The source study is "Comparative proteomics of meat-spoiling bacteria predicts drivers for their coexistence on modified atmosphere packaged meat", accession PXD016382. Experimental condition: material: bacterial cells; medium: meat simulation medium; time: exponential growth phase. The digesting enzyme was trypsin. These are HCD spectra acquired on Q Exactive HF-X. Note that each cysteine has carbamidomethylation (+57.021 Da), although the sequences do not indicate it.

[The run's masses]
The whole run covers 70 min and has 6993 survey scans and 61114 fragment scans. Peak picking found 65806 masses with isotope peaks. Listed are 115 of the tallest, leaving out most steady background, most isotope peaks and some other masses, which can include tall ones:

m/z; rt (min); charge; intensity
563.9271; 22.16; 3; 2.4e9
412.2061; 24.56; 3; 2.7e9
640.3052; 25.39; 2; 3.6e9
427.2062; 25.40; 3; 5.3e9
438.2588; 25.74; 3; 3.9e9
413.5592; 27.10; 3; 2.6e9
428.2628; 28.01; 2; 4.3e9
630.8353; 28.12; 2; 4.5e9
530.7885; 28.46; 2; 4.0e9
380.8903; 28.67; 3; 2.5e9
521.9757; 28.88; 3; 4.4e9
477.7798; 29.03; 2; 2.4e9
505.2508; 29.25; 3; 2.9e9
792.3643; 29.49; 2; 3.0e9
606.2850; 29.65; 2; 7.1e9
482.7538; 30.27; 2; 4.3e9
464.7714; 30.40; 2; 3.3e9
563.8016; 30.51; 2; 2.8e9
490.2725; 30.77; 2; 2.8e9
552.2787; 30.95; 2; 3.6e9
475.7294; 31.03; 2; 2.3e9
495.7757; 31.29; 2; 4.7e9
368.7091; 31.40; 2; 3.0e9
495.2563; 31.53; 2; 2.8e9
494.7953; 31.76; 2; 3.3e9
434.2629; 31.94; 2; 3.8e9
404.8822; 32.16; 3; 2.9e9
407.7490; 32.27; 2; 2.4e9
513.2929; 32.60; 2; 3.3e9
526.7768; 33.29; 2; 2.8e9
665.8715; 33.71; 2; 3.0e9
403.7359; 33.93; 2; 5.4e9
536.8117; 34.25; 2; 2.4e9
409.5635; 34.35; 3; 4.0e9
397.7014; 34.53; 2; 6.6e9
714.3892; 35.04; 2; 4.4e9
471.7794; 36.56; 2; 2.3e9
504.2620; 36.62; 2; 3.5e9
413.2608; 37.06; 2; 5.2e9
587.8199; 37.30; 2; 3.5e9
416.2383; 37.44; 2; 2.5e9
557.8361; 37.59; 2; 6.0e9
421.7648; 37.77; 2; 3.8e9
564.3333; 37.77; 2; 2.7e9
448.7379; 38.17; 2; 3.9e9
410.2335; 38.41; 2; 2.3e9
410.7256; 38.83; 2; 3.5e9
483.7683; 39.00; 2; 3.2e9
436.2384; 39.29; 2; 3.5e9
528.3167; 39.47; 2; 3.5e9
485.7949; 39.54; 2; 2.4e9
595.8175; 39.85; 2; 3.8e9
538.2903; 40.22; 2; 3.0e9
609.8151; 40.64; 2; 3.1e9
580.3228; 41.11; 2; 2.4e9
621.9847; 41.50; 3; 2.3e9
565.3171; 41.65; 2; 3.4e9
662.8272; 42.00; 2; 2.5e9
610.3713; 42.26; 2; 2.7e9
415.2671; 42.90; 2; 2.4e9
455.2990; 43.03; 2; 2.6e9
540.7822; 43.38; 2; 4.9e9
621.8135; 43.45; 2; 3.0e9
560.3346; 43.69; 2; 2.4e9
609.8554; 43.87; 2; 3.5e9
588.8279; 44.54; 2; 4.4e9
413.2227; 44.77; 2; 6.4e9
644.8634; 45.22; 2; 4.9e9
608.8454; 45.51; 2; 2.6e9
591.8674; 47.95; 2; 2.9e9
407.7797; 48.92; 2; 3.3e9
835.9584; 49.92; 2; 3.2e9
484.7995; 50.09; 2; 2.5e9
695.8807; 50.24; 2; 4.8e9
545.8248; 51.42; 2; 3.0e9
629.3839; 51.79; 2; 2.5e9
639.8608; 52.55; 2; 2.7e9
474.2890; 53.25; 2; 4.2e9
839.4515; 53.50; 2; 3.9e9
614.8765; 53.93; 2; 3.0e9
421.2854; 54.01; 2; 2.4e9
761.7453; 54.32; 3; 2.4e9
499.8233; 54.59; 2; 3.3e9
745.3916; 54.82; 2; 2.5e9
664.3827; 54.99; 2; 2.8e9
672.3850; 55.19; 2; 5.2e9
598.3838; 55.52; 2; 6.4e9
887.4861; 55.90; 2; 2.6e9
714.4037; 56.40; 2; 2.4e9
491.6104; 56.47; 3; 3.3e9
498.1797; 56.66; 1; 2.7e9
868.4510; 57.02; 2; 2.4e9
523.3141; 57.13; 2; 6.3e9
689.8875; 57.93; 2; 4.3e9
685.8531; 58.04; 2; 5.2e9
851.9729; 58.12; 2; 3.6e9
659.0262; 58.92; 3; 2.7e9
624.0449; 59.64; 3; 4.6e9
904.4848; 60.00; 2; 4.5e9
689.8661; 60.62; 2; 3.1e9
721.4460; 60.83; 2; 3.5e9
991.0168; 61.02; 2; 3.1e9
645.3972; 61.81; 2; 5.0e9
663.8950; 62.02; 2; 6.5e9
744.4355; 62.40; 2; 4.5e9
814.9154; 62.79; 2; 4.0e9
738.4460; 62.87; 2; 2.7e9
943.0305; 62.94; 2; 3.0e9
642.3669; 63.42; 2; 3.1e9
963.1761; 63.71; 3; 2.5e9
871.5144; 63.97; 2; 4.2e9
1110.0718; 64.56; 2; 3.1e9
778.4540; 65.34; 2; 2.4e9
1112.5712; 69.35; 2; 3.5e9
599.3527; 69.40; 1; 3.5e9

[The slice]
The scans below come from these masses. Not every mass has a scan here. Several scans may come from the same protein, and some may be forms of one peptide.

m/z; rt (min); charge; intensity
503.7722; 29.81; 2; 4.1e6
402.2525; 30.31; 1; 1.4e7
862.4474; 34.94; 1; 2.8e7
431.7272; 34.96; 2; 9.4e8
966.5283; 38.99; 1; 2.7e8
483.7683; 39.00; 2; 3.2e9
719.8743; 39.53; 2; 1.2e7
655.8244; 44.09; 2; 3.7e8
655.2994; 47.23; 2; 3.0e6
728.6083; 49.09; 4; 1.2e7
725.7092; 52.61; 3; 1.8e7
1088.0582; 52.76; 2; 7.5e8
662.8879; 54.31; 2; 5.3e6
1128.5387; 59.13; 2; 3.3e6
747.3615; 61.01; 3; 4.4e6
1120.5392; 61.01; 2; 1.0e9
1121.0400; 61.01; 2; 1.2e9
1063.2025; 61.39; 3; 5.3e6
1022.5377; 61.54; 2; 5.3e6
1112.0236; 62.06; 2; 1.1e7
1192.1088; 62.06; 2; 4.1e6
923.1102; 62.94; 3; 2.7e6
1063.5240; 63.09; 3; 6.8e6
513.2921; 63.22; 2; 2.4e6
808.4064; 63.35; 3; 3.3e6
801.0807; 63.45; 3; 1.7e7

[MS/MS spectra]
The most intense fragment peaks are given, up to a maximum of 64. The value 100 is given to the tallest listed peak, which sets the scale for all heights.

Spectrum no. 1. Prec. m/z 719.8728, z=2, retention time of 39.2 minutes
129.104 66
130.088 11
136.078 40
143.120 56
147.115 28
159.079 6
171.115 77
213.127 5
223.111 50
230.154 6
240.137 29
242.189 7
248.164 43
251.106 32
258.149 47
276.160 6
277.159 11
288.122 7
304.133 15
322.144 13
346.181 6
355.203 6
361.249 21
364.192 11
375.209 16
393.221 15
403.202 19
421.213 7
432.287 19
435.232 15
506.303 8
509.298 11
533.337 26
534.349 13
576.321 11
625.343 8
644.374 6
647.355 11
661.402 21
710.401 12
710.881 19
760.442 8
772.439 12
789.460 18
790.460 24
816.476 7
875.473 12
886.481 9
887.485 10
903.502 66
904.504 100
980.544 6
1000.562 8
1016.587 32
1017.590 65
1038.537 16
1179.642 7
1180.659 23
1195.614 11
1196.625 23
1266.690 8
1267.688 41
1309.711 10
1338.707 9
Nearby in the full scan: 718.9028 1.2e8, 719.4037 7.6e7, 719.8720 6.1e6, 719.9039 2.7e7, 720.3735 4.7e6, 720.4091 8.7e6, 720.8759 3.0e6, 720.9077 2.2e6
Interpretation: ETGLYDLASEGRK
Probability: 0.90
Explained peaks:
129.10 → y1-H2O+
136.08 → imm. Y
147.12 → y1+
1038.54 → y9+
875.47 → y8+
130.09 → y1-NH3+
647.36 → y6+
576.32 → y5+
1309.71 → y12+
760.44 → y7+
288.12 → b3+

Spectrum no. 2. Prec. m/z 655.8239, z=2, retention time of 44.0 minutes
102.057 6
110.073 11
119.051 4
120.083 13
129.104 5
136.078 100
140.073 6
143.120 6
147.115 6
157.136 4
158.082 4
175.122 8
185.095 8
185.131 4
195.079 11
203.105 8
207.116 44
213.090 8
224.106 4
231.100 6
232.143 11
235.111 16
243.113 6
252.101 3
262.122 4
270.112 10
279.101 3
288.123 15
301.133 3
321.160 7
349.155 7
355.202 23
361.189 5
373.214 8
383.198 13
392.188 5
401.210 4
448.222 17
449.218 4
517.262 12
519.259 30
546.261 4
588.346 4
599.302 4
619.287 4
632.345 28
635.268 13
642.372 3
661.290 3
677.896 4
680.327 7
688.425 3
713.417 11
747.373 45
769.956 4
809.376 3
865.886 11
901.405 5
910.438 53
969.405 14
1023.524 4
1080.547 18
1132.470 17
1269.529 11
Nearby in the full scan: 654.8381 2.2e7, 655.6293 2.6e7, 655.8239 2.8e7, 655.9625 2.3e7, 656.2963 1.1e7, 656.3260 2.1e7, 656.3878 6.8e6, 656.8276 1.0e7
Against scan 1, the neutral mass is about 128.10 Da lighter. Recurring here: that scan's b3+. Moved by the same mass: that scan's y5+ to 448.22 (y4+ here), y6+ to 519.26 (y5+ here), y7+ to 632.35 (y6+ here), y8+ to 747.37 (y7+ here), y9+ to 910.44 (y8+ here).
Interpretation: ETGLYDLASEGR
Probability: 0.99
Explained peaks:
136.08 → imm. Y
910.44 → y8+
747.37 → y7+
519.26 → y5+
632.35 → y6+
1080.55 → y10+
448.22 → y4+
288.12 → b3+
383.20 → b4-H2O+
232.14 → y2+
270.11 → b3-H2O+
203.11 → a2+
373.21 → a4+
213.09 → b2-H2O+
175.12 → y1+
102.06 → a1+
231.10 → b2+
361.19 → y3+
392.19 → internal LYD
185.13 → internal LA
1023.52 → y9+
401.21 → b4+
546.26 → b5-H2O+
157.14 → internal LA-CO
661.29 → b6-H2O+
279.10 → internal YD
Apparently also in the isolation window: YASGGFIHYCEYPNMR, 3+, precursor 655.63. Ions: b2+ 235.11, y4+ 517.26, y5+ 680.33, y6+ 809.38, y7+ 969.41, y8+ 1132.47, y9+ 1269.53

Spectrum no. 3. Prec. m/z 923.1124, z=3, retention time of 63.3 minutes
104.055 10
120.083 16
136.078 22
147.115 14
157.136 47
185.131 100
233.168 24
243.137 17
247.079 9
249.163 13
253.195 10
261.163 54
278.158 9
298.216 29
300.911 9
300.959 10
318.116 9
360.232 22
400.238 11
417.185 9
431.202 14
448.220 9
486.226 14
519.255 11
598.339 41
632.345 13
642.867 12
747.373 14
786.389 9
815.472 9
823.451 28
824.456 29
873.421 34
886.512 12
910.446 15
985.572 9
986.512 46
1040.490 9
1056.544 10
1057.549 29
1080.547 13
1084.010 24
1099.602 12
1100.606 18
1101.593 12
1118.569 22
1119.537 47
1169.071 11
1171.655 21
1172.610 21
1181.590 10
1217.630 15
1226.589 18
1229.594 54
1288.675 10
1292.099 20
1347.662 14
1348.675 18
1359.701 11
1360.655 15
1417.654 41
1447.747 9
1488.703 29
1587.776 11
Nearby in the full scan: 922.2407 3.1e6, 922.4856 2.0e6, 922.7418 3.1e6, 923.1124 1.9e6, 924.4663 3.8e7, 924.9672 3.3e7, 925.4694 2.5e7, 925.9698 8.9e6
Against scan 2, the neutral mass is about 1456.68 Da heavier. Shared peaks include scan 2's y4+, y5+, y6+, y7+, y8+ and y10+.
Interpretation: IAMDVASSEFYDKETGLYDLASEGR
Probability: 0.90
Explained peaks:
185.13 → b2+
157.14 → a2+
1119.54 → y20++
1084.01 → y19++
136.08 → imm. Y
1292.10 → y23++
120.08 → imm. F
910.45 → y8+
431.20 → b4+
747.37 → y7+
1080.55 → y10+
632.35 → y6+
519.26 → y5+
1169.07 → y21++
1181.59 → y11+
104.06 → imm. M
448.22 → y4+
417.19 → internal AMDV
1040.49 → y18++
318.12 → internal AMD

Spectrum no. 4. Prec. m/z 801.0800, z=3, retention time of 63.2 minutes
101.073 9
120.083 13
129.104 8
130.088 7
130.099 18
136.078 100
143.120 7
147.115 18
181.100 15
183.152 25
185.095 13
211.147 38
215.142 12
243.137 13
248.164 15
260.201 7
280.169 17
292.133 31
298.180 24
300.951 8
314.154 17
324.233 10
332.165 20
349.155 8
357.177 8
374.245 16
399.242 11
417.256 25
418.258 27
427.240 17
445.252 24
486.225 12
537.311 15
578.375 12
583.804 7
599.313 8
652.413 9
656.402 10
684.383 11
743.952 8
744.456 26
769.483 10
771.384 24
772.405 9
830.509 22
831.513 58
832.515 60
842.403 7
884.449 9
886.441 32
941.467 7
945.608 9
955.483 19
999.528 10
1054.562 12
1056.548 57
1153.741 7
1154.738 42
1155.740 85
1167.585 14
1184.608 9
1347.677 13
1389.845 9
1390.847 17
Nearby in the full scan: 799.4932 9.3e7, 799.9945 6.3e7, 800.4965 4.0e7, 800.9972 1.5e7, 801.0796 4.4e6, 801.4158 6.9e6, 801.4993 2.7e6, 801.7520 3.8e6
Interpretation: IEDQLGDLAVYQGLDSFYNLK
Probability: 0.99
Explained peaks:
136.08 → imm. Y
1056.55 → y9+
886.44 → y7+
955.48 → b9+
147.12 → y1+
374.25 → y3+
537.31 → y4+
1167.59 → y10-NH3+
120.08 → imm. F
1347.68 → y11+
243.14 → b2+
486.23 → b4+
1054.56 → b10+
215.14 → a2+
684.38 → y5+
999.53 → y8+
101.07 → imm. Q
884.45 → b8+
1184.61 → y10+
129.10 → y1-H2O+
349.16 → internal YQG
599.31 → b5+
130.09 → y1-NH3+
260.20 → y2+
583.80 → y10-H2O++
Apparently also in the isolation window: LPSFPLIPVTSVVTK, 2+, precursor 799.50. Ions: b2+ 211.15, y2+ 248.16, b3+ 298.18, b4+ 445.25, y8+ 830.51, y11+ 1153.74

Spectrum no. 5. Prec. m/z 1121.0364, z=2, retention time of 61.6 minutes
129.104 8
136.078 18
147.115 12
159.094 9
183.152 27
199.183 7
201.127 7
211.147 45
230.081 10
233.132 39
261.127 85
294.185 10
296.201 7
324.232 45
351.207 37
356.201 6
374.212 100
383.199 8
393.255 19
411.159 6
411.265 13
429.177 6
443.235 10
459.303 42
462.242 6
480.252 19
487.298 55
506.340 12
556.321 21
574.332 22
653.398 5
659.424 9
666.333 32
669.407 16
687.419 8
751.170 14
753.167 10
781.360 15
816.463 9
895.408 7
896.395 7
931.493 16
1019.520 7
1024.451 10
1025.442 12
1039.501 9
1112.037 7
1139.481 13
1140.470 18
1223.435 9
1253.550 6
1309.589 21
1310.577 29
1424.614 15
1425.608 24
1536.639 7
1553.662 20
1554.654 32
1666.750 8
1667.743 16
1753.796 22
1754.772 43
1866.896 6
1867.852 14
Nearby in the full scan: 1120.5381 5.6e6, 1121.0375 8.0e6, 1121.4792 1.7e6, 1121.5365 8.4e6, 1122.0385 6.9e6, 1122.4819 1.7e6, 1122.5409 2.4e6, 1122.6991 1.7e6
Interpretation: YPIISIEDGLDEN[Deamidated]DWEGFK
Probability: 0.90
Explained peaks:
374.21 → b3+
261.13 → b2+
487.30 → b4+
211.15 → internal PI
324.23 → internal PII
1754.77 → y15+
459.30 → a4+
233.13 → a2+
351.21 → y3+
666.33 → y5+
1554.65 → y13+
1310.58 → y11+
183.15 → internal PI-CO
1425.61 → y12+
574.33 → b5+
556.32 → b5-H2O+
480.25 → y4+
136.08 → imm. Y
1140.47 → y9+
669.41 → b6-H2O+
1667.74 → y14+
931.49 → b8+
781.36 → y6+
1867.85 → y16+
411.27 → internal PIIS
1025.44 → y8+
147.12 → y1+
294.19 → y2+
159.09 → imm. W
816.46 → b7+
659.42 → a6+
1039.50 → y18++
687.42 → b6+
129.10 → y1-H2O+
896.40 → y7+
1536.64 → y13-H2O+
1112.04 → precursor-H2O++
201.13 → internal IS
356.20 → b3-H2O+
462.24 → y4-H2O+
1253.55 → y10+
653.40 → internal PIISIE

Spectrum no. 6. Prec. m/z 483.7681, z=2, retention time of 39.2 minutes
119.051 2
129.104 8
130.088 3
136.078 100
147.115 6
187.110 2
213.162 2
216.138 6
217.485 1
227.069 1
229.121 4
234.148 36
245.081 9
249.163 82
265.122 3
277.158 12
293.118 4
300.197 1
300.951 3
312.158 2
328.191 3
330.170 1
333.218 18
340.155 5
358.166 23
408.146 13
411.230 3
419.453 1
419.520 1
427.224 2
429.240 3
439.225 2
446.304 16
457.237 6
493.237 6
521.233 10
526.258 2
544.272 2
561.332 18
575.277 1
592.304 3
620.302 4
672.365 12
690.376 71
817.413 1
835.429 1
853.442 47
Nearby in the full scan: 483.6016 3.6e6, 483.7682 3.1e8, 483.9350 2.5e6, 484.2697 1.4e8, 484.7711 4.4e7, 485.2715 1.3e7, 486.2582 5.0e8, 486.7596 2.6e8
Interpretation: LYEDLVSK
Probability: 0.99
Explained peaks:
136.08 → imm. Y
249.16 → a2+
690.38 → y6+
853.44 → y7+
234.15 → y2+
358.17 → internal EDL
561.33 → y5+
333.22 → y3+
446.30 → y4+
408.15 → internal YED
672.37 → y6-H2O+
277.16 → b2+
521.23 → b4+
245.08 → internal ED
129.10 → y1-H2O+
147.12 → y1+
457.24 → internal EDLV
216.14 → y2-H2O+
493.24 → a4+
340.16 → internal EDL-H2O
229.12 → internal DL
293.12 → internal YE
265.12 → internal YE-CO
328.19 → internal DLV
130.09 → y1-NH3+
187.11 → internal VS
427.22 → y7++
213.16 → internal LV
835.43 → y7-H2O+
227.07 → internal ED-H2O
300.20 → internal LVS

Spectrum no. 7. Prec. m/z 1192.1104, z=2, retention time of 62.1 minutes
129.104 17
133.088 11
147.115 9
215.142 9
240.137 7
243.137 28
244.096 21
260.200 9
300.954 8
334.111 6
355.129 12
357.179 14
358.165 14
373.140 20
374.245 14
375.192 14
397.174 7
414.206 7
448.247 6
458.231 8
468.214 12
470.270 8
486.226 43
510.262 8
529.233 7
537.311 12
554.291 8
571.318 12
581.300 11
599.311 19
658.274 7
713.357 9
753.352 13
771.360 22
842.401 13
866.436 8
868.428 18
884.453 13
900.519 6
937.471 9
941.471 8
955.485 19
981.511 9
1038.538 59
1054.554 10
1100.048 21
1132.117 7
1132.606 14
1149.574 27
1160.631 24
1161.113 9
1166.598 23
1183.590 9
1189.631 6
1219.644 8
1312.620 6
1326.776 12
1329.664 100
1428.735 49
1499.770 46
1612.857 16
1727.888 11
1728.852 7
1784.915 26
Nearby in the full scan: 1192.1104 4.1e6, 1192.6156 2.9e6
Relative to scan 4, this peptide measures about 18.01 Da lighter. Shared peaks include scan 4's b5+, b8+, b9+, b10+, y1+, y2+, y3+ and y4+. Shifted by that mass: that scan's y7+ to 868.43, y8+ to 981.51, y9+ to 1038.54, y10+ to 1166.60, y11+ to 1329.66.
Interpretation: IEDQLGDLAVYQGLD[Dehydrated]SFYNLK
Probability: 0.55
Close rivals: IEDQLGDLAVYQGLDS[Dehydrated]FYNLK (confidence 0.30)
Explained peaks (top candidate):
1329.66 → y11+
1038.54 → y9+
1428.74 → y12+
1499.77 → y13+
486.23 → b4+
243.14 → b2+
1149.57 → y10-NH3+
1784.92 → y16+
1166.60 → y10+
771.36 → b7+
244.10 → internal DQ
373.14 → internal EDQ
955.49 → b9+
599.31 → b5+
868.43 → y7+
129.10 → y1-H2O+
1612.86 → y14+
357.18 → internal DQL
358.17 → b3+
374.25 → y3+
753.35 → b7-H2O+
884.45 → b8+
537.31 → y4+
355.13 → internal EDQ-H2O
468.21 → b4-H2O+
571.32 → a5+
1727.89 → y15+
581.30 → b5-H2O+
1054.55 → b10+
260.20 → y2+
981.51 → y8+
147.12 → y1+
937.47 → b9-H2O+
215.14 → a2+
1183.59 → precursor-NH3++
458.23 → a4+
866.44 → b8-H2O+
414.21 → internal DQLG

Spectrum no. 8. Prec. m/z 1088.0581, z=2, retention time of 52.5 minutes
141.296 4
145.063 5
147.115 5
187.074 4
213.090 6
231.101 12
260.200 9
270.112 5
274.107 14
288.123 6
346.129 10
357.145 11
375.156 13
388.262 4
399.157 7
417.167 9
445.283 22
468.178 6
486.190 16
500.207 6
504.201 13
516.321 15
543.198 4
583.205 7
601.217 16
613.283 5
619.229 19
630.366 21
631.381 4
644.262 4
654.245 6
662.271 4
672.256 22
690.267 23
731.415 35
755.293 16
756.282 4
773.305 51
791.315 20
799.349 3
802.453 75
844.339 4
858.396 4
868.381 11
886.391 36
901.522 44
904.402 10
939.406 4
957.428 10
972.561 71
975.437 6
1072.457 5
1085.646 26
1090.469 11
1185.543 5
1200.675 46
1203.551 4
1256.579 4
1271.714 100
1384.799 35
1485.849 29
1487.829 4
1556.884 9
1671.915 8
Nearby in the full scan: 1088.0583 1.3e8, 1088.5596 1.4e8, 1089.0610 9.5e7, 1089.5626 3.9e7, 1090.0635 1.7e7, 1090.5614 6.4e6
Interpretation: SGETEDATIADIAVATNAGQIK
Probability: 0.99
Explained peaks:
1271.71 → y13+
802.45 → y8+
972.56 → y10+
773.31 → b8-H2O+
1200.68 → y12+
901.52 → y9+
886.39 → b9-H2O+
731.42 → y7+
1384.80 → y14+
1485.85 → y15+
1085.65 → y11+
690.27 → b7+
445.28 → y4+
672.26 → b7-H2O+
630.37 → y6+
791.32 → b8+
619.23 → b6+
486.19 → b5-H2O+
601.22 → b6-H2O+
516.32 → y5+
274.11 → b3+
375.16 → b4+
504.20 → b5+
231.10 → internal ET
1090.47 → b11+
357.15 → b4-H2O+
904.40 → b9+
957.43 → b10-H2O+
346.13 → internal TED
260.20 → y2+
1556.88 → y16+
417.17 → internal GETE
1671.92 → y17+
975.44 → b10+
213.09 → internal ET-H2O
288.12 → internal GET
1185.54 → b12-H2O+
147.12 → y1+
145.06 → b2+
270.11 → internal GET-H2O
1072.46 → b11-H2O+
1203.55 → b12+
1256.58 → b13-H2O+
187.07 → internal GE
662.27 → a7+
388.26 → y3+

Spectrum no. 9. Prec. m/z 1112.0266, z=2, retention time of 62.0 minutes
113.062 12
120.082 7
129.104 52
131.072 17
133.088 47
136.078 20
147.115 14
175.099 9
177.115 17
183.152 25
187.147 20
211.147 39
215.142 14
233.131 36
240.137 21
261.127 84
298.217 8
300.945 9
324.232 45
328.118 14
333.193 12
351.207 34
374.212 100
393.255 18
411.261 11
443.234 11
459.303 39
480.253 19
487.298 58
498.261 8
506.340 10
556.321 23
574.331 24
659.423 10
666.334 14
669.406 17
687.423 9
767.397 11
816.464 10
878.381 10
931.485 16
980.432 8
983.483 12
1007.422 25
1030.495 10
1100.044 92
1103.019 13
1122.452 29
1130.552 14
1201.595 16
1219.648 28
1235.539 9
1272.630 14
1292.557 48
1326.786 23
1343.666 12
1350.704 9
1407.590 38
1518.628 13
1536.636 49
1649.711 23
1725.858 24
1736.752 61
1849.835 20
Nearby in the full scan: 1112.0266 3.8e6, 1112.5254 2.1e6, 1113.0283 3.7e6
Against scan 5, the neutral mass is about 18.02 Da lighter. Shared peaks include scan 5's b5+, b6+, b7+, b8+, y1+, y3+, y4+ and y5+. Shifted by that mass: that scan's y7+ to 878.38, y8+ to 1007.42, y9+ to 1122.45, y10+ to 1235.54, y11+ to 1292.56.
Interpretation: YPIISIEDGLDEN[Ammonia-loss]DWEGFK
Probability: 0.75
Close rivals: other (confidence 0.25)
Explained peaks:
374.21 → b3+
261.13 → b2+
1736.75 → y15+
487.30 → b4+
129.10 → y1-H2O+
1536.64 → y13+
1292.56 → y11+
324.23 → internal PII
211.15 → internal PI
459.30 → a4+
1407.59 → y12+
233.13 → a2+
351.21 → y3+
1122.45 → y9+
183.15 → internal PI-CO
1007.42 → y8+
574.33 → b5+
556.32 → b5-H2O+
1649.71 → y14+
136.08 → imm. Y
1849.84 → y16+
480.25 → y4+
669.41 → b6-H2O+
931.49 → b8+
666.33 → y5+
147.12 → y1+
1103.02 → precursor-H2O++
1518.63 → y13-H2O+
878.38 → y7+
1030.50 → y18++
816.46 → b7+
659.42 → a6+
1235.54 → y10+
687.42 → b6+
120.08 → imm. F

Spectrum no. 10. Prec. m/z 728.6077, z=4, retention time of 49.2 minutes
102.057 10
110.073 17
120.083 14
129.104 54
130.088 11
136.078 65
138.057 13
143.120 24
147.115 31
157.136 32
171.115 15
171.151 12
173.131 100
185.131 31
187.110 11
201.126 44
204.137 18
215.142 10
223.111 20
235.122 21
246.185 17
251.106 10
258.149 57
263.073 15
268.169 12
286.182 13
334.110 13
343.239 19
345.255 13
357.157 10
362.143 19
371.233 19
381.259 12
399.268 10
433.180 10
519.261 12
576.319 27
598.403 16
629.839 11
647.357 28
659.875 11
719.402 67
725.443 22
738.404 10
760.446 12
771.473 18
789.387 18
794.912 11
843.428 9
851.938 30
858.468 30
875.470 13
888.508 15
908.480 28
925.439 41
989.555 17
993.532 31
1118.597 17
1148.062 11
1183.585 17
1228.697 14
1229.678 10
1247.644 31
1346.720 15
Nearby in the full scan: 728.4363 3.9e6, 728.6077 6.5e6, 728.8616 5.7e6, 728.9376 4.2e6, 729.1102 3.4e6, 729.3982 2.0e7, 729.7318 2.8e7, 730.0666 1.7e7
Against scan 1, this peptide measures about 1472.67 Da heavier. Recurring here: scan 1's y1+, y5+, y6+, y7+ and y8+.
Interpretation: IAM[Oxidation]DVASSEFYDKETGLYDLASEGRK
Probability: 0.90
Explained peaks:
136.08 → imm. Y
129.10 → y1-H2O+
157.14 → a2+
185.13 → b2+
147.12 → y1+
647.36 → y6+
576.32 → y5+
362.14 → internal M[Oxidation]DV
789.39 → y21+++
1183.59 → y21++
120.08 → imm. F
334.11 → internal AM[Oxidation]D
875.47 → y8+
268.17 → b3-CH4SO+
760.45 → y7+
130.09 → y1-NH3+
1148.06 → y20++
102.06 → imm. E
433.18 → internal AM[Oxidation]DV
Apparently also in the isolation window: SLGLLNNQVEETYSGHVVVK, 3+, precursor 729.40. Ions: b2+ 201.13, y2+ 246.19, b3+ 258.15, y3+ 345.26, b4+ 371.23, y7+ 725.44, y8+ 888.51, y9+ 989.56, y10+ 1118.60, y11+ 1247.64, y12+ 1346.72

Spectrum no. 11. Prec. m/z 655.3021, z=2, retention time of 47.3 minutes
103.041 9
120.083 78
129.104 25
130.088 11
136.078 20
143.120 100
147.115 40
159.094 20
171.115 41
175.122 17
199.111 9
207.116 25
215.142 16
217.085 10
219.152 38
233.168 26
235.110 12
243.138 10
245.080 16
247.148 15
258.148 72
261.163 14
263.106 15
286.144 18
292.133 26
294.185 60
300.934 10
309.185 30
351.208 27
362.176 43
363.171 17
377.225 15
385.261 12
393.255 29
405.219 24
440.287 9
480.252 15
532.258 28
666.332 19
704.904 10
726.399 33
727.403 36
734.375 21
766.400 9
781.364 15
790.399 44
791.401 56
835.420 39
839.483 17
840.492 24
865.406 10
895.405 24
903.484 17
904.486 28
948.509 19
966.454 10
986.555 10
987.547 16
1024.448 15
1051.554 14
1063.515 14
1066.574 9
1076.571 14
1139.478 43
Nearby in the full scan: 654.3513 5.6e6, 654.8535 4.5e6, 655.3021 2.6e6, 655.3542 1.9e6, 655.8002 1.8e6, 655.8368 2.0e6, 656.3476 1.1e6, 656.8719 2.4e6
Compared with scan 5, this peptide measures about 931.47 Da lighter. Shared peaks include that scan's y1+, y2+, y3+, y4+, y5+ and y6+.
Interpretation: GLDENDWEGFK
Probability: 0.99
Explained peaks:
143.12 → a2+
120.08 → imm. F
258.15 → a3+
294.19 → y2+
1139.48 → y9+
171.12 → b2+
147.12 → y1+
351.21 → y3+
129.10 → y1-H2O+
895.41 → y7+
159.09 → imm. W
666.33 → y5+
286.14 → b3+
781.36 → y6+
1024.45 → y8+
480.25 → y4+
130.09 → y1-NH3+

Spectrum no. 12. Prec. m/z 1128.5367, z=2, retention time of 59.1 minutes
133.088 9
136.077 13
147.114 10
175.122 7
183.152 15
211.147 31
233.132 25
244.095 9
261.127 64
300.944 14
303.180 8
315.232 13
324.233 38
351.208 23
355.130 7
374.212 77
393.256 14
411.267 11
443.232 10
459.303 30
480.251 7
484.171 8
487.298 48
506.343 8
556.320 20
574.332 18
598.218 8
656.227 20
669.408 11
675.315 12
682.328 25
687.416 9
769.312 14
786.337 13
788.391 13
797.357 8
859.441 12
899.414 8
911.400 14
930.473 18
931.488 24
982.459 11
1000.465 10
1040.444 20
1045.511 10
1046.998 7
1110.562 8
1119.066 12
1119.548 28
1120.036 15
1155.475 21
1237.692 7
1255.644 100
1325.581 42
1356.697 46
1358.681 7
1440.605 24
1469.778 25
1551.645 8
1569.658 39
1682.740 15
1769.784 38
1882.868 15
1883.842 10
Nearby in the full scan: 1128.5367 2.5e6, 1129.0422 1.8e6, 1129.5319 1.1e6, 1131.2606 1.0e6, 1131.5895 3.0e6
Against scan 5, the neutral mass is about 15.00 Da heavier. Recurring here: that scan's b3+, b4+, b5+, b6+, b8+, y1+, y3+ and y4+. Shifted by that mass: that scan's y7+ to 911.40, y8+ to 1040.44, y9+ to 1155.48, y11+ to 1325.58, y12+ to 1440.61.
Interpretation: YPIISIEDGLDENDW[Oxidation]EGFK
Probability: 0.90
Explained peaks:
374.21 → b3+
261.13 → b2+
487.30 → b4+
1325.58 → y11+
1569.66 → y13+
1769.78 → y15+
324.23 → internal PII
211.15 → internal PI
459.30 → a4+
682.33 → y5+
233.13 → a2+
1440.61 → y12+
931.49 → b8+
351.21 → y3+
1155.48 → y9+
1040.44 → y8+
556.32 → b5-H2O+
574.33 → b5+
1882.87 → y16+
183.15 → internal PI-CO
1682.74 → y14+
911.40 → y7+
136.08 → imm. Y
411.27 → internal PIIS
669.41 → b6-H2O+
147.11 → y1+
687.42 → b6+
244.10 → internal EN
1551.65 → y13-H2O+
797.36 → y6+
1047.00 → y18++
480.25 → y4+

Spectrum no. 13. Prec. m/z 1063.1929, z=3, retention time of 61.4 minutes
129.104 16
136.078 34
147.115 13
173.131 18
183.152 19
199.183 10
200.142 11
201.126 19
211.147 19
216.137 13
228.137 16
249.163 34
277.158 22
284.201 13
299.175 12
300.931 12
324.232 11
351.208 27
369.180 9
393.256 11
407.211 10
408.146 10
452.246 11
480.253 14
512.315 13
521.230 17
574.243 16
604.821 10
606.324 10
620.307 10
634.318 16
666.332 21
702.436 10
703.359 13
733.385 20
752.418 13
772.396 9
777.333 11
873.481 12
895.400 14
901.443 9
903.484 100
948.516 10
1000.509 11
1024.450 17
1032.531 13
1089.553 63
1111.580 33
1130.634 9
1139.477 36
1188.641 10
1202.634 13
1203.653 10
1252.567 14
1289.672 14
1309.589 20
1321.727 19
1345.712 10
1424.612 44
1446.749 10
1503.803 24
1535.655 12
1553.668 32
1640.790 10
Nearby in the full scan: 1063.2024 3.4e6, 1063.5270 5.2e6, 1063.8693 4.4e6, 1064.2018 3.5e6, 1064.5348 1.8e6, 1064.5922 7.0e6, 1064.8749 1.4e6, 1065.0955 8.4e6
Compared with scan 11, the neutral mass is about 1877.97 Da heavier. Shared peaks include that scan's y1+, y3+, y4+, y5+, y7+, y8+ and y9+.
Interpretation: LYEDLVSKYPIISIEDGLDENDWEGFK
Probability: 0.90
Explained peaks:
1424.61 → y12+
1139.48 → y9+
249.16 → a2+
136.08 → imm. Y
1111.58 → b9+
1553.67 → y13+
351.21 → y3+
277.16 → b2+
666.33 → y5+
733.39 → b6+
1309.59 → y11+
211.15 → internal PI
201.13 → internal IS
183.15 → internal PI-CO
1321.73 → b11+
173.13 → internal IS-CO
521.23 → b4+
1024.45 → y8+
129.10 → y1-H2O+
634.32 → b5+
1252.57 → y10+
480.25 → y4+
895.40 → y7+
147.12 → y1+
216.14 → internal SK
752.42 → b13-H2O++
1535.66 → y13-H2O+
873.48 → b15-H2O++
324.23 → internal PII
777.33 → y13++
604.82 → b10++
408.15 → internal YED
606.32 → a5+
948.52 → b8+

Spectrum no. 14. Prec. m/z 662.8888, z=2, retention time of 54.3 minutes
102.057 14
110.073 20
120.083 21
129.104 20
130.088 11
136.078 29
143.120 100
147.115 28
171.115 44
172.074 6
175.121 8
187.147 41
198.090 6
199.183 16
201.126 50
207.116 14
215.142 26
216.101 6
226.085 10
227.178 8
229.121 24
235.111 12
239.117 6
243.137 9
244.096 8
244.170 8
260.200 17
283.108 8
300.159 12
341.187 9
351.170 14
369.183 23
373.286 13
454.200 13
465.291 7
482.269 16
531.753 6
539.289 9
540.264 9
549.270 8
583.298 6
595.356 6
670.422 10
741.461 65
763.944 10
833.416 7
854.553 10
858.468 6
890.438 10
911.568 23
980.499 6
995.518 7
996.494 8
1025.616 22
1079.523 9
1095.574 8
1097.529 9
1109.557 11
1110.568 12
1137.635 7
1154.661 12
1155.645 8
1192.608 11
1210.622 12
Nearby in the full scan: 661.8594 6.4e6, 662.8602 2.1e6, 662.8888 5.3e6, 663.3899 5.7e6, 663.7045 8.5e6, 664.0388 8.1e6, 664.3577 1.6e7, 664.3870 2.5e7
Interpretation: GIENGIAN[Ammonia-loss]SILIK
Probability: 0.70
Close rivals: other (confidence 0.30)
Explained peaks:
143.12 → a2+
741.46 → y7+
171.12 → b2+
147.12 → y1+
911.57 → y9+
369.18 → internal IAN[Ammonia-loss]S
1025.62 → y10+
129.10 → y1-H2O+
260.20 → y2+
102.06 → imm. E
373.29 → y3+
454.20 → b5-NH3+
1154.66 → y11+
300.16 → b3+
130.09 → y1-NH3+
670.42 → y6+
854.55 → y8+
1137.64 → y11-NH3+

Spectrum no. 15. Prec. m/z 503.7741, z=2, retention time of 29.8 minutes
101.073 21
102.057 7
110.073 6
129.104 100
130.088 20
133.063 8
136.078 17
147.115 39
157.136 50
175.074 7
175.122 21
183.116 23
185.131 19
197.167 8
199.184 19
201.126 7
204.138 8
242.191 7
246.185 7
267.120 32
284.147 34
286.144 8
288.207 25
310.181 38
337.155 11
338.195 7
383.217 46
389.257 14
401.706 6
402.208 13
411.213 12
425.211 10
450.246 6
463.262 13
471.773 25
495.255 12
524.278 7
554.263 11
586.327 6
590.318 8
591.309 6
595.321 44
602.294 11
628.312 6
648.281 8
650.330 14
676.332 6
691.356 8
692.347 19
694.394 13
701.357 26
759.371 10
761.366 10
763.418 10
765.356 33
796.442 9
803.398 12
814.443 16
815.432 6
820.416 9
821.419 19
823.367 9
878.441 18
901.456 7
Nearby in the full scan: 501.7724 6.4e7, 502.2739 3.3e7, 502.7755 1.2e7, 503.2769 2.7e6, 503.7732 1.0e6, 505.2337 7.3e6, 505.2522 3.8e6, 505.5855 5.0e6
Interpretation: KLDAEGM[Oxidation]VK
Probability: 0.90
Explained peaks:
129.10 → y1-H2O+
147.12 → y1+
765.36 → y7+
701.36 → y7-CH4SO+
471.77 → precursor-CH4SO++
130.09 → y1-NH3+
878.44 → y8+
814.44 → y8-CH4SO+
650.33 → y6+
495.26 → precursor-NH3++
761.37 → b7+
242.19 → b2+
102.06 → imm. E
246.19 → y2+
586.33 → y6-CH4SO+
450.25 → y4+

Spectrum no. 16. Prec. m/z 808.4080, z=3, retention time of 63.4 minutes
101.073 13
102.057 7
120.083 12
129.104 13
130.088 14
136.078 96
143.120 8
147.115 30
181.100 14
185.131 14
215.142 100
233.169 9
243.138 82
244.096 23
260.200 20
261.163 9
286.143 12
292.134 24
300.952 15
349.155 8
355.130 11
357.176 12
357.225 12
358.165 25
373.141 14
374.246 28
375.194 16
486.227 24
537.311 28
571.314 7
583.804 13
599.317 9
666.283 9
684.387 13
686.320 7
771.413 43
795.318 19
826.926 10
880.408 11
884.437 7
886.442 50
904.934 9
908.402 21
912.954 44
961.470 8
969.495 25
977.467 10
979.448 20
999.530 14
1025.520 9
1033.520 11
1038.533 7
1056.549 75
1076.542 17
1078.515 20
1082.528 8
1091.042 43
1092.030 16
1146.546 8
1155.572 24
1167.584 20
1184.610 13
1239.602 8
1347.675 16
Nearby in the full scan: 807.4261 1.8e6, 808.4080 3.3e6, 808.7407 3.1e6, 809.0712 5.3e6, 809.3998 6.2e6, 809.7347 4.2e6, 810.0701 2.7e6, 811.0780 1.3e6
Against scan 4, this peptide measures about 21.98 Da heavier. Shared peaks include scan 4's y3+, y4+, y5+, y7+, y8+, y9+, y10+ and y11+. Shifted by that mass: that scan's b9+ to 977.47, b10+ to 1076.54.
Interpretation: IEDQLGDLAVYQGLDSFYNLK with a sodium ion in place of a proton (+21.982 Da); the site is not settled
Probability: 0.90
Explained peaks:
215.14 → a2+
136.08 → imm. Y
243.14 → b2+
1056.55 → y9+
886.44 → y7+
912.95 → y16++
771.41 → y6+
1091.04 → y19++
147.12 → y1+
537.31 → y4+
374.25 → y3+
358.17 → b3+
969.50 → y17++
486.23 → b4+
292.13 → internal YQ
1155.57 → y20++
244.10 → internal DQ
1167.58 → y10-NH3+
260.20 → y2+
1076.54 → b10+
1347.68 → y11+
373.14 → internal EDQ
999.53 → y8+
130.09 → y1-NH3+
185.13 → internal LA
1184.61 → y10+
684.39 → y5+
129.10 → y1-H2O+
101.07 → imm. Q
583.80 → y10-H2O++
286.14 → internal GLD
120.08 → imm. F
1033.52 → y18++
355.13 → internal EDQ-H2O
977.47 → b9+
599.32 → b5+
1239.60 → b11+
1082.53 → y19-NH3++
349.16 → internal YQG
571.31 → a5+
102.06 → imm. E
884.44 → y15++
1038.53 → y9-H2O+

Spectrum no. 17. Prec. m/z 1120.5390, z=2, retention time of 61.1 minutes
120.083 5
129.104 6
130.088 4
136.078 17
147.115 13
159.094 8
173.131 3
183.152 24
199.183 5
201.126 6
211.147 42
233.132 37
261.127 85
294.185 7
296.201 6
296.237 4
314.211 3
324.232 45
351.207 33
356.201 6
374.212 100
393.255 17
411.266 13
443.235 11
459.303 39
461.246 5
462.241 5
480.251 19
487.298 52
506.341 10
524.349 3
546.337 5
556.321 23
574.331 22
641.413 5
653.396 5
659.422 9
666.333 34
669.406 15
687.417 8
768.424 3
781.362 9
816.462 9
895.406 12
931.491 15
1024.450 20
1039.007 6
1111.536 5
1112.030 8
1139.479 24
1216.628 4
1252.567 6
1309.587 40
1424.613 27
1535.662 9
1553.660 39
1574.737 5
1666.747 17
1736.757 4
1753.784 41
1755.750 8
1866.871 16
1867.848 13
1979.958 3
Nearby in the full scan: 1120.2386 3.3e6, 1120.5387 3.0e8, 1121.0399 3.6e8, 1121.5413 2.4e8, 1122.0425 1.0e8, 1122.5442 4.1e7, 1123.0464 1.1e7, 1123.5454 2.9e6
Relative to scan 5, this peptide measures about 0.99 Da lighter. The peaks in common include that scan's b7+, b8+, y1+, y2+, y3+, y4+, y5+ and y6+. Shifted by that mass: scan 5's y7+ to 895.41, y8+ to 1024.45, y9+ to 1139.48, y10+ to 1252.57, y11+ to 1309.59.
Interpretation: YPIISIEDGLDENDWEGFK
Probability: 0.99
Explained peaks:
374.21 → b3+
261.13 → b2+
487.30 → b4+
324.23 → internal PII
211.15 → internal PI
1753.78 → y15+
1309.59 → y11+
459.30 → a4+
1553.66 → y13+
233.13 → a2+
666.33 → y5+
351.21 → y3+
1424.61 → y12+
183.15 → internal PI-CO
1139.48 → y9+
556.32 → b5-H2O+
574.33 → b5+
1024.45 → y8+
480.25 → y4+
136.08 → imm. Y
1666.75 → y14+
1866.87 → y16+
931.49 → b8+
669.41 → b6-H2O+
147.12 → y1+
411.27 → internal PIIS
895.41 → y7+
1535.66 → y13-H2O+
781.36 → y6+
816.46 → b7+
659.42 → a6+
687.42 → b6+
159.09 → imm. W
1112.03 → precursor-NH3++
294.19 → y2+
356.20 → b3-H2O+
129.10 → y1-H2O+
1039.01 → y18++
1252.57 → y10+
296.20 → internal IIS-H2O
201.13 → internal IS
653.40 → internal PIISIE
1111.54 → precursor-H2O++
546.34 → a5+
120.08 → imm. F
1574.74 → b14+
462.24 → y4-H2O+
130.09 → y1-NH3+
1216.63 → b11+
1736.76 → y15-NH3+
314.21 → internal IIS
1979.96 → y17+
173.13 → internal IS-CO
524.35 → internal PIISI

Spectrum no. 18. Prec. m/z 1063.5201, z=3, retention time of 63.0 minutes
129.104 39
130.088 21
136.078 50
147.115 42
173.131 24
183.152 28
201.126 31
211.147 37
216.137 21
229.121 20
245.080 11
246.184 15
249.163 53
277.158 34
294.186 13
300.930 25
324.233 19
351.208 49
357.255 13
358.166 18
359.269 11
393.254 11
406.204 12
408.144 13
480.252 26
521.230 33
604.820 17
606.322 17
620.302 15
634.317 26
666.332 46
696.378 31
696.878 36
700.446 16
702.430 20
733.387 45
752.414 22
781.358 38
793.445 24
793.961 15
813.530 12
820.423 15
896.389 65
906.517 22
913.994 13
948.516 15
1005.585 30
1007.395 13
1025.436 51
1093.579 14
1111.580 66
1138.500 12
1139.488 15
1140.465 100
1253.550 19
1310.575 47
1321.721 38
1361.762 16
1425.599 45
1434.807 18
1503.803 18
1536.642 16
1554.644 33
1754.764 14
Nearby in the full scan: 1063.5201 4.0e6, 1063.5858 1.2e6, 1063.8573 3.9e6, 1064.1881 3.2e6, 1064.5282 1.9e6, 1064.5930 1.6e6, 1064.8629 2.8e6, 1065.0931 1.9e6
Against scan 13, the neutral mass is about 0.98 Da heavier. Recurring here: scan 13's b8+, b9+, b10++, b11+, y1+, y3+, y4+ and y5+. Moved by the same mass: that scan's y7+ to 896.39, y8+ to 1025.44, y9+ to 1140.47, y10+ to 1253.55, y11+ to 1310.58.
Interpretation: LYEDLVSKYPIISIEDGLDEN[Deamidated]DWEGFK
Probability: 0.99
Explained peaks:
1140.47 → y9+
1111.58 → b9+
896.39 → y7+
249.16 → a2+
1025.44 → y8+
136.08 → imm. Y
351.21 → y3+
1310.58 → y11+
666.33 → y5+
733.39 → b6+
1425.60 → y12+
147.12 → y1+
129.10 → y1-H2O+
781.36 → y6+
1321.72 → b11+
211.15 → internal PI
277.16 → b2+
1554.64 → y13+
521.23 → b4+
201.13 → internal IS
183.15 → internal PI-CO
634.32 → b5+
480.25 → y4+
173.13 → internal IS-CO
752.41 → b13-H2O++
130.09 → y1-NH3+
216.14 → internal SK
229.12 → internal DL
1253.55 → y10+
324.23 → internal PII
1434.81 → b12+
358.17 → internal EDL
604.82 → b10++
606.32 → a5+
1536.64 → y13-H2O+
948.52 → b8+
820.42 → b7+
1754.76 → y15+
1093.58 → b9-H2O+
408.14 → internal YED
294.19 → y2+
406.20 → b3+
245.08 → internal ED

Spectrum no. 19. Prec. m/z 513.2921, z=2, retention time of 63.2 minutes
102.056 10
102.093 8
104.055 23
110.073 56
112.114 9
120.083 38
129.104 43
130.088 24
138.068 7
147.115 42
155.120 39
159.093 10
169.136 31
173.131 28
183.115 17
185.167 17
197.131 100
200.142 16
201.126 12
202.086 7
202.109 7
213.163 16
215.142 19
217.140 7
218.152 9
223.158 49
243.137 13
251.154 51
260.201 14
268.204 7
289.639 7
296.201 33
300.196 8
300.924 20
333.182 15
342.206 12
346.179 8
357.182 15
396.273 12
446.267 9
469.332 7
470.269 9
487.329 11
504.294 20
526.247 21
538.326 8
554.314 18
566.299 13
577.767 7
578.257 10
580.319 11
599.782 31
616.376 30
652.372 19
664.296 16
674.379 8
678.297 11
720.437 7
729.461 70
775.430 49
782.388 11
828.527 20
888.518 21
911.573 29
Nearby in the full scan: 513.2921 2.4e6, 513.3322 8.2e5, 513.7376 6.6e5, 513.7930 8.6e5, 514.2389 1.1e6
Interpretation: HLTEVLGEK
Probability: 0.99
Explained peaks:
110.07 → imm. H
251.15 → b2+
223.16 → a2+
775.43 → y7+
129.10 → y1-H2O+
147.12 → y1+
130.09 → y1-NH3+
888.52 → y8+
333.18 → y3+
342.21 → internal EVL
580.32 → b5+
102.06 → imm. E
446.27 → y4+
674.38 → y6+

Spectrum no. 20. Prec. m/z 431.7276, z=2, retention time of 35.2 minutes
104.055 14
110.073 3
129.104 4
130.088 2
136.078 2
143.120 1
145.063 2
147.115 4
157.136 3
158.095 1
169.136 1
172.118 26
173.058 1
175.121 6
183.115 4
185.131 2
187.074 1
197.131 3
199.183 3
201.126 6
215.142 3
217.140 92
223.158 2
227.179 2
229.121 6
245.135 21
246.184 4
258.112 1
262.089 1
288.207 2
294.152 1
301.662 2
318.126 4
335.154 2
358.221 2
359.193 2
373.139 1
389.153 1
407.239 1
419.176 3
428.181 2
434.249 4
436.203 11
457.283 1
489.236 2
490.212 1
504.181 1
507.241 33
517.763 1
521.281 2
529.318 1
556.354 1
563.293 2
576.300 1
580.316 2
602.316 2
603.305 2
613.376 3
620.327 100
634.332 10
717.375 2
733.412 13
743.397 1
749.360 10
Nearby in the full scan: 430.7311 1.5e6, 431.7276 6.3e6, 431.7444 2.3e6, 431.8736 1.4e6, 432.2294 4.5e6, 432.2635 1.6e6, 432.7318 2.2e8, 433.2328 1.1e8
Interpretation: LDAEGMVK
Probability: 0.90
Explained peaks:
104.06 → imm. M
749.36 → y7+
634.33 → y6+
201.13 → a2+
229.12 → b2+
147.12 → y1+
434.25 → y4+
129.10 → y1-H2O+
246.18 → y2+
130.09 → y1-NH3+
563.29 → y5+

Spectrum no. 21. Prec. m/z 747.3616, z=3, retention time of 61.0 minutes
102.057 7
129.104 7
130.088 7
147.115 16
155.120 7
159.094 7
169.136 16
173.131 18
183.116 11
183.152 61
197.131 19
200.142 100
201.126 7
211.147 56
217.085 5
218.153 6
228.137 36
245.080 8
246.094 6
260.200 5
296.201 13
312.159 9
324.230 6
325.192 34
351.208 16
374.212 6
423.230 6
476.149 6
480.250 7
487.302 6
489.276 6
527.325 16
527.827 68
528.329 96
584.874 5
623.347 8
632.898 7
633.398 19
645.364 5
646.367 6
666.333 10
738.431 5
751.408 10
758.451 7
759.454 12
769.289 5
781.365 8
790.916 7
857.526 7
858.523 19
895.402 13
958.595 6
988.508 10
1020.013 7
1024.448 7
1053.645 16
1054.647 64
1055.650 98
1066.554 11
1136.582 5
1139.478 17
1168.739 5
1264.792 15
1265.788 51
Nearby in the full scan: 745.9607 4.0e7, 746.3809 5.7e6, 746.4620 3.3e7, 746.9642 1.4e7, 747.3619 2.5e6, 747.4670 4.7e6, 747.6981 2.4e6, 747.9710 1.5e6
Same neutral mass as scan 17, in a different charge state and at about the same time. Recurring here: that scan's y1+, y3+, y4+, y5+, y6+, y7+, y8+ and y9+.
Interpretation: YPIISIEDGLDENDWEGFK
Probability: 0.90
Explained peaks:
1139.48 → y9+
147.12 → y1+
351.21 → y3+
895.40 → y7+
666.33 → y5+
988.51 → b9+
781.37 → y6+
1024.45 → y8+
480.25 → y4+
129.10 → y1-H2O+
130.09 → y1-NH3+
159.09 → imm. W
102.06 → imm. E
487.30 → b4+
374.21 → b3+

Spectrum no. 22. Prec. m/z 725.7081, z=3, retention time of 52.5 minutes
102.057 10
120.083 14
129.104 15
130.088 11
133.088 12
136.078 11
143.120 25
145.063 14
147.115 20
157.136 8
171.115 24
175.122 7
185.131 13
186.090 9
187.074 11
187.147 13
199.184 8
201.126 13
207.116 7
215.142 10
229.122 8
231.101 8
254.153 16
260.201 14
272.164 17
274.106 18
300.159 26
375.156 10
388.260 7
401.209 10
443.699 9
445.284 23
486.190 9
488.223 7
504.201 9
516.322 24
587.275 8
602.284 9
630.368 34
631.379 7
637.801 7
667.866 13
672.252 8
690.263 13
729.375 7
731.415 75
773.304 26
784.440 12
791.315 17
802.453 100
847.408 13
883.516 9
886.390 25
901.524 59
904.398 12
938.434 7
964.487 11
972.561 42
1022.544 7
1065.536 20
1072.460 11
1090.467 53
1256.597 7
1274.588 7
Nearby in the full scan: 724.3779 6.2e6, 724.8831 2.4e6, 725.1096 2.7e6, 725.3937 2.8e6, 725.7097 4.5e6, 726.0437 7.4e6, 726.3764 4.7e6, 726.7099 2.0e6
The same neutral mass as scan 8, at another charge and at about the same time. Recurring here: that scan's y3+, y4+, y5+, y6+, y7+, y8+, y9+ and y10+.
Interpretation: SGETEDATIADIAVATNAGQIK
Probability: 0.99
Explained peaks:
802.45 → y8+
731.42 → y7+
901.52 → y9+
1090.47 → b11+
972.56 → y10+
630.37 → y6+
300.16 → internal IAD
773.30 → b8-H2O+
143.12 → internal AV-CO
886.39 → b9-H2O+
171.12 → internal AV
516.32 → y5+
445.28 → y4+
147.12 → y1+
274.11 → b3+
791.32 → b8+
272.16 → internal VAT
254.15 → internal VAT-H2O
129.10 → y1-H2O+
260.20 → y2+
145.06 → b2+
201.13 → internal DI-CO
690.26 → b7+
185.13 → internal IA
187.15 → internal TI-CO
904.40 → b9+
784.44 → y8-H2O+
187.07 → internal GE
1072.46 → b11-H2O+
130.09 → y1-NH3+
102.06 → imm. E
215.14 → internal TI
375.16 → b4+
401.21 → internal DATI
486.19 → b5-H2O+
504.20 → b5+
186.09 → internal NA
883.52 → y9-H2O+
229.12 → internal DI
672.25 → b7-H2O+
157.14 → internal IA-CO
231.10 → internal ET
1274.59 → b13+
388.26 → y3+

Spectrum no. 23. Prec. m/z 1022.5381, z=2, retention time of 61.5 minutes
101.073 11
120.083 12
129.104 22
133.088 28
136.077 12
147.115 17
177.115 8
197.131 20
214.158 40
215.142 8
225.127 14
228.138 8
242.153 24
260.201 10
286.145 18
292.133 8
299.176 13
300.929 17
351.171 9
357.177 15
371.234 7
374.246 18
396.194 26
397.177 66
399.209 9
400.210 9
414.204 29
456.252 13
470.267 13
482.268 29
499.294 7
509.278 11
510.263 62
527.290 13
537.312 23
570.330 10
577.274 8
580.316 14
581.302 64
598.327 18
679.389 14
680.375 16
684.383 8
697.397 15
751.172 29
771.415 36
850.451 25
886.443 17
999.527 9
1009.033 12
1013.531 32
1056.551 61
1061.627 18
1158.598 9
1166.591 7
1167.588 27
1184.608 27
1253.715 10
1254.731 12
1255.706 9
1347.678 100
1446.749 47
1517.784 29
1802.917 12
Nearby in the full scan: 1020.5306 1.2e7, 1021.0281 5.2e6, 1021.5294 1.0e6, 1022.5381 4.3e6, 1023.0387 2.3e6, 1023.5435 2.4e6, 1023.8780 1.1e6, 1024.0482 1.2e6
Relative to scan 4, this peptide measures about 357.16 Da lighter. Recurring here: that scan's y3+, y4+, y5+, y7+, y8+, y9+, y10+ and y11+. Shifted by that mass: scan 4's b5+ to 242.15 (b2+ here), b8+ to 527.29 (b5+ here), b9+ to 598.33 (b6+ here), b10+ to 697.40 (b7+ here).
Interpretation: QLGDLAVYQGLDSFYNLK
Probability: 0.99
Explained peaks:
1347.68 → y11+
397.18 → b4-NH3+
581.30 → b6-NH3+
510.26 → b5-NH3+
1056.55 → y9+
1446.75 → y12+
214.16 → a2+
771.42 → y6+
1013.53 → precursor-H2O++
1517.78 → y13+
414.20 → b4+
1167.59 → y10-NH3+
1184.61 → y10+
396.19 → b4-H2O+
242.15 → b2+
537.31 → y4+
129.10 → y1-H2O+
286.15 → internal LGD
598.33 → b6+
374.25 → y3+
886.44 → y7+
147.12 → y1+
680.38 → b7-NH3+
697.40 → b7+
580.32 → b6-H2O+
679.39 → b7-H2O+
225.13 → b2-NH3+
527.29 → b5+
299.18 → b3+
1802.92 → y16+
120.08 → imm. F
136.08 → imm. Y
509.28 → b5-H2O+
101.07 → a1+
260.20 → y2+
570.33 → a6+
999.53 → y8+
228.14 → internal NL
292.13 → internal YQ
684.38 → y5+
499.29 → a5+
1166.59 → y10-H2O+

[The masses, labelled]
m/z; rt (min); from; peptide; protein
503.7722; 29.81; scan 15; KLDAEGM[Oxidation]VK; eno
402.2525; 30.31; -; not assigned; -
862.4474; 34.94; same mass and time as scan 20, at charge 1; LDAEGMVK; eno
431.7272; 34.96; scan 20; LDAEGMVK; eno
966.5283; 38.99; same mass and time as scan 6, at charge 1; LYEDLVSK; eno
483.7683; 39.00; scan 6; LYEDLVSK; eno
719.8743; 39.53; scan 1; ETGLYDLASEGRK; eno
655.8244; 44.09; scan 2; ETGLYDLASEGR; eno
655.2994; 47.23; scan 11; GLDENDWEGFK; eno
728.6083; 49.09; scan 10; IAM[Oxidation]DVASSEFYDKETGLYDLASEGRK; eno
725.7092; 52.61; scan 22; SGETEDATIADIAVATNAGQIK; eno
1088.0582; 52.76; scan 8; SGETEDATIADIAVATNAGQIK; eno
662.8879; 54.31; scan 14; GIENGIAN[Ammonia-loss]SILIK (uncertain); eno, if the peptide is right
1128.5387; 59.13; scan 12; YPIISIEDGLDENDW[Oxidation]EGFK; eno
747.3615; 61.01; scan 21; YPIISIEDGLDENDWEGFK; eno
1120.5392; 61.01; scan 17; YPIISIEDGLDENDWEGFK; eno
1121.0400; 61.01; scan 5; YPIISIEDGLDEN[Deamidated]DWEGFK; eno
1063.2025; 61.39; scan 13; LYEDLVSKYPIISIEDGLDENDWEGFK; eno
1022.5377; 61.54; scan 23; QLGDLAVYQGLDSFYNLK; eno
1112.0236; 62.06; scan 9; YPIISIEDGLDEN[Ammonia-loss]DWEGFK (uncertain); eno, if the peptide is right
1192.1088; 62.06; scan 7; IEDQLGDLAVYQGLD[Dehydrated]SFYNLK (site uncertain); eno
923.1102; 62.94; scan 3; IAMDVASSEFYDKETGLYDLASEGR; eno
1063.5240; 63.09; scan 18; LYEDLVSKYPIISIEDGLDEN[Deamidated]DWEGFK; eno
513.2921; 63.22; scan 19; HLTEVLGEK; eno
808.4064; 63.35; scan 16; IEDQLGDLAVYQGLDSFYNLK with a sodium ion in place of a proton (+21.982 Da); the site is not settled; eno
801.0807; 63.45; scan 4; IEDQLGDLAVYQGLDSFYNLK; eno

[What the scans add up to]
- Scans 1, 2, 3, 4, 5, 6, 7, 8, 10, 11, 12, 13, 15, 16, 17, 18, 19, 20, 21, 22 and 23: 14 peptides of Enolase (eno, A0A2R7ZY60). These scans cover residues 239-308, 369-390 and 409-429 of its 431 residues. Scans 9 and 14 may belong here too.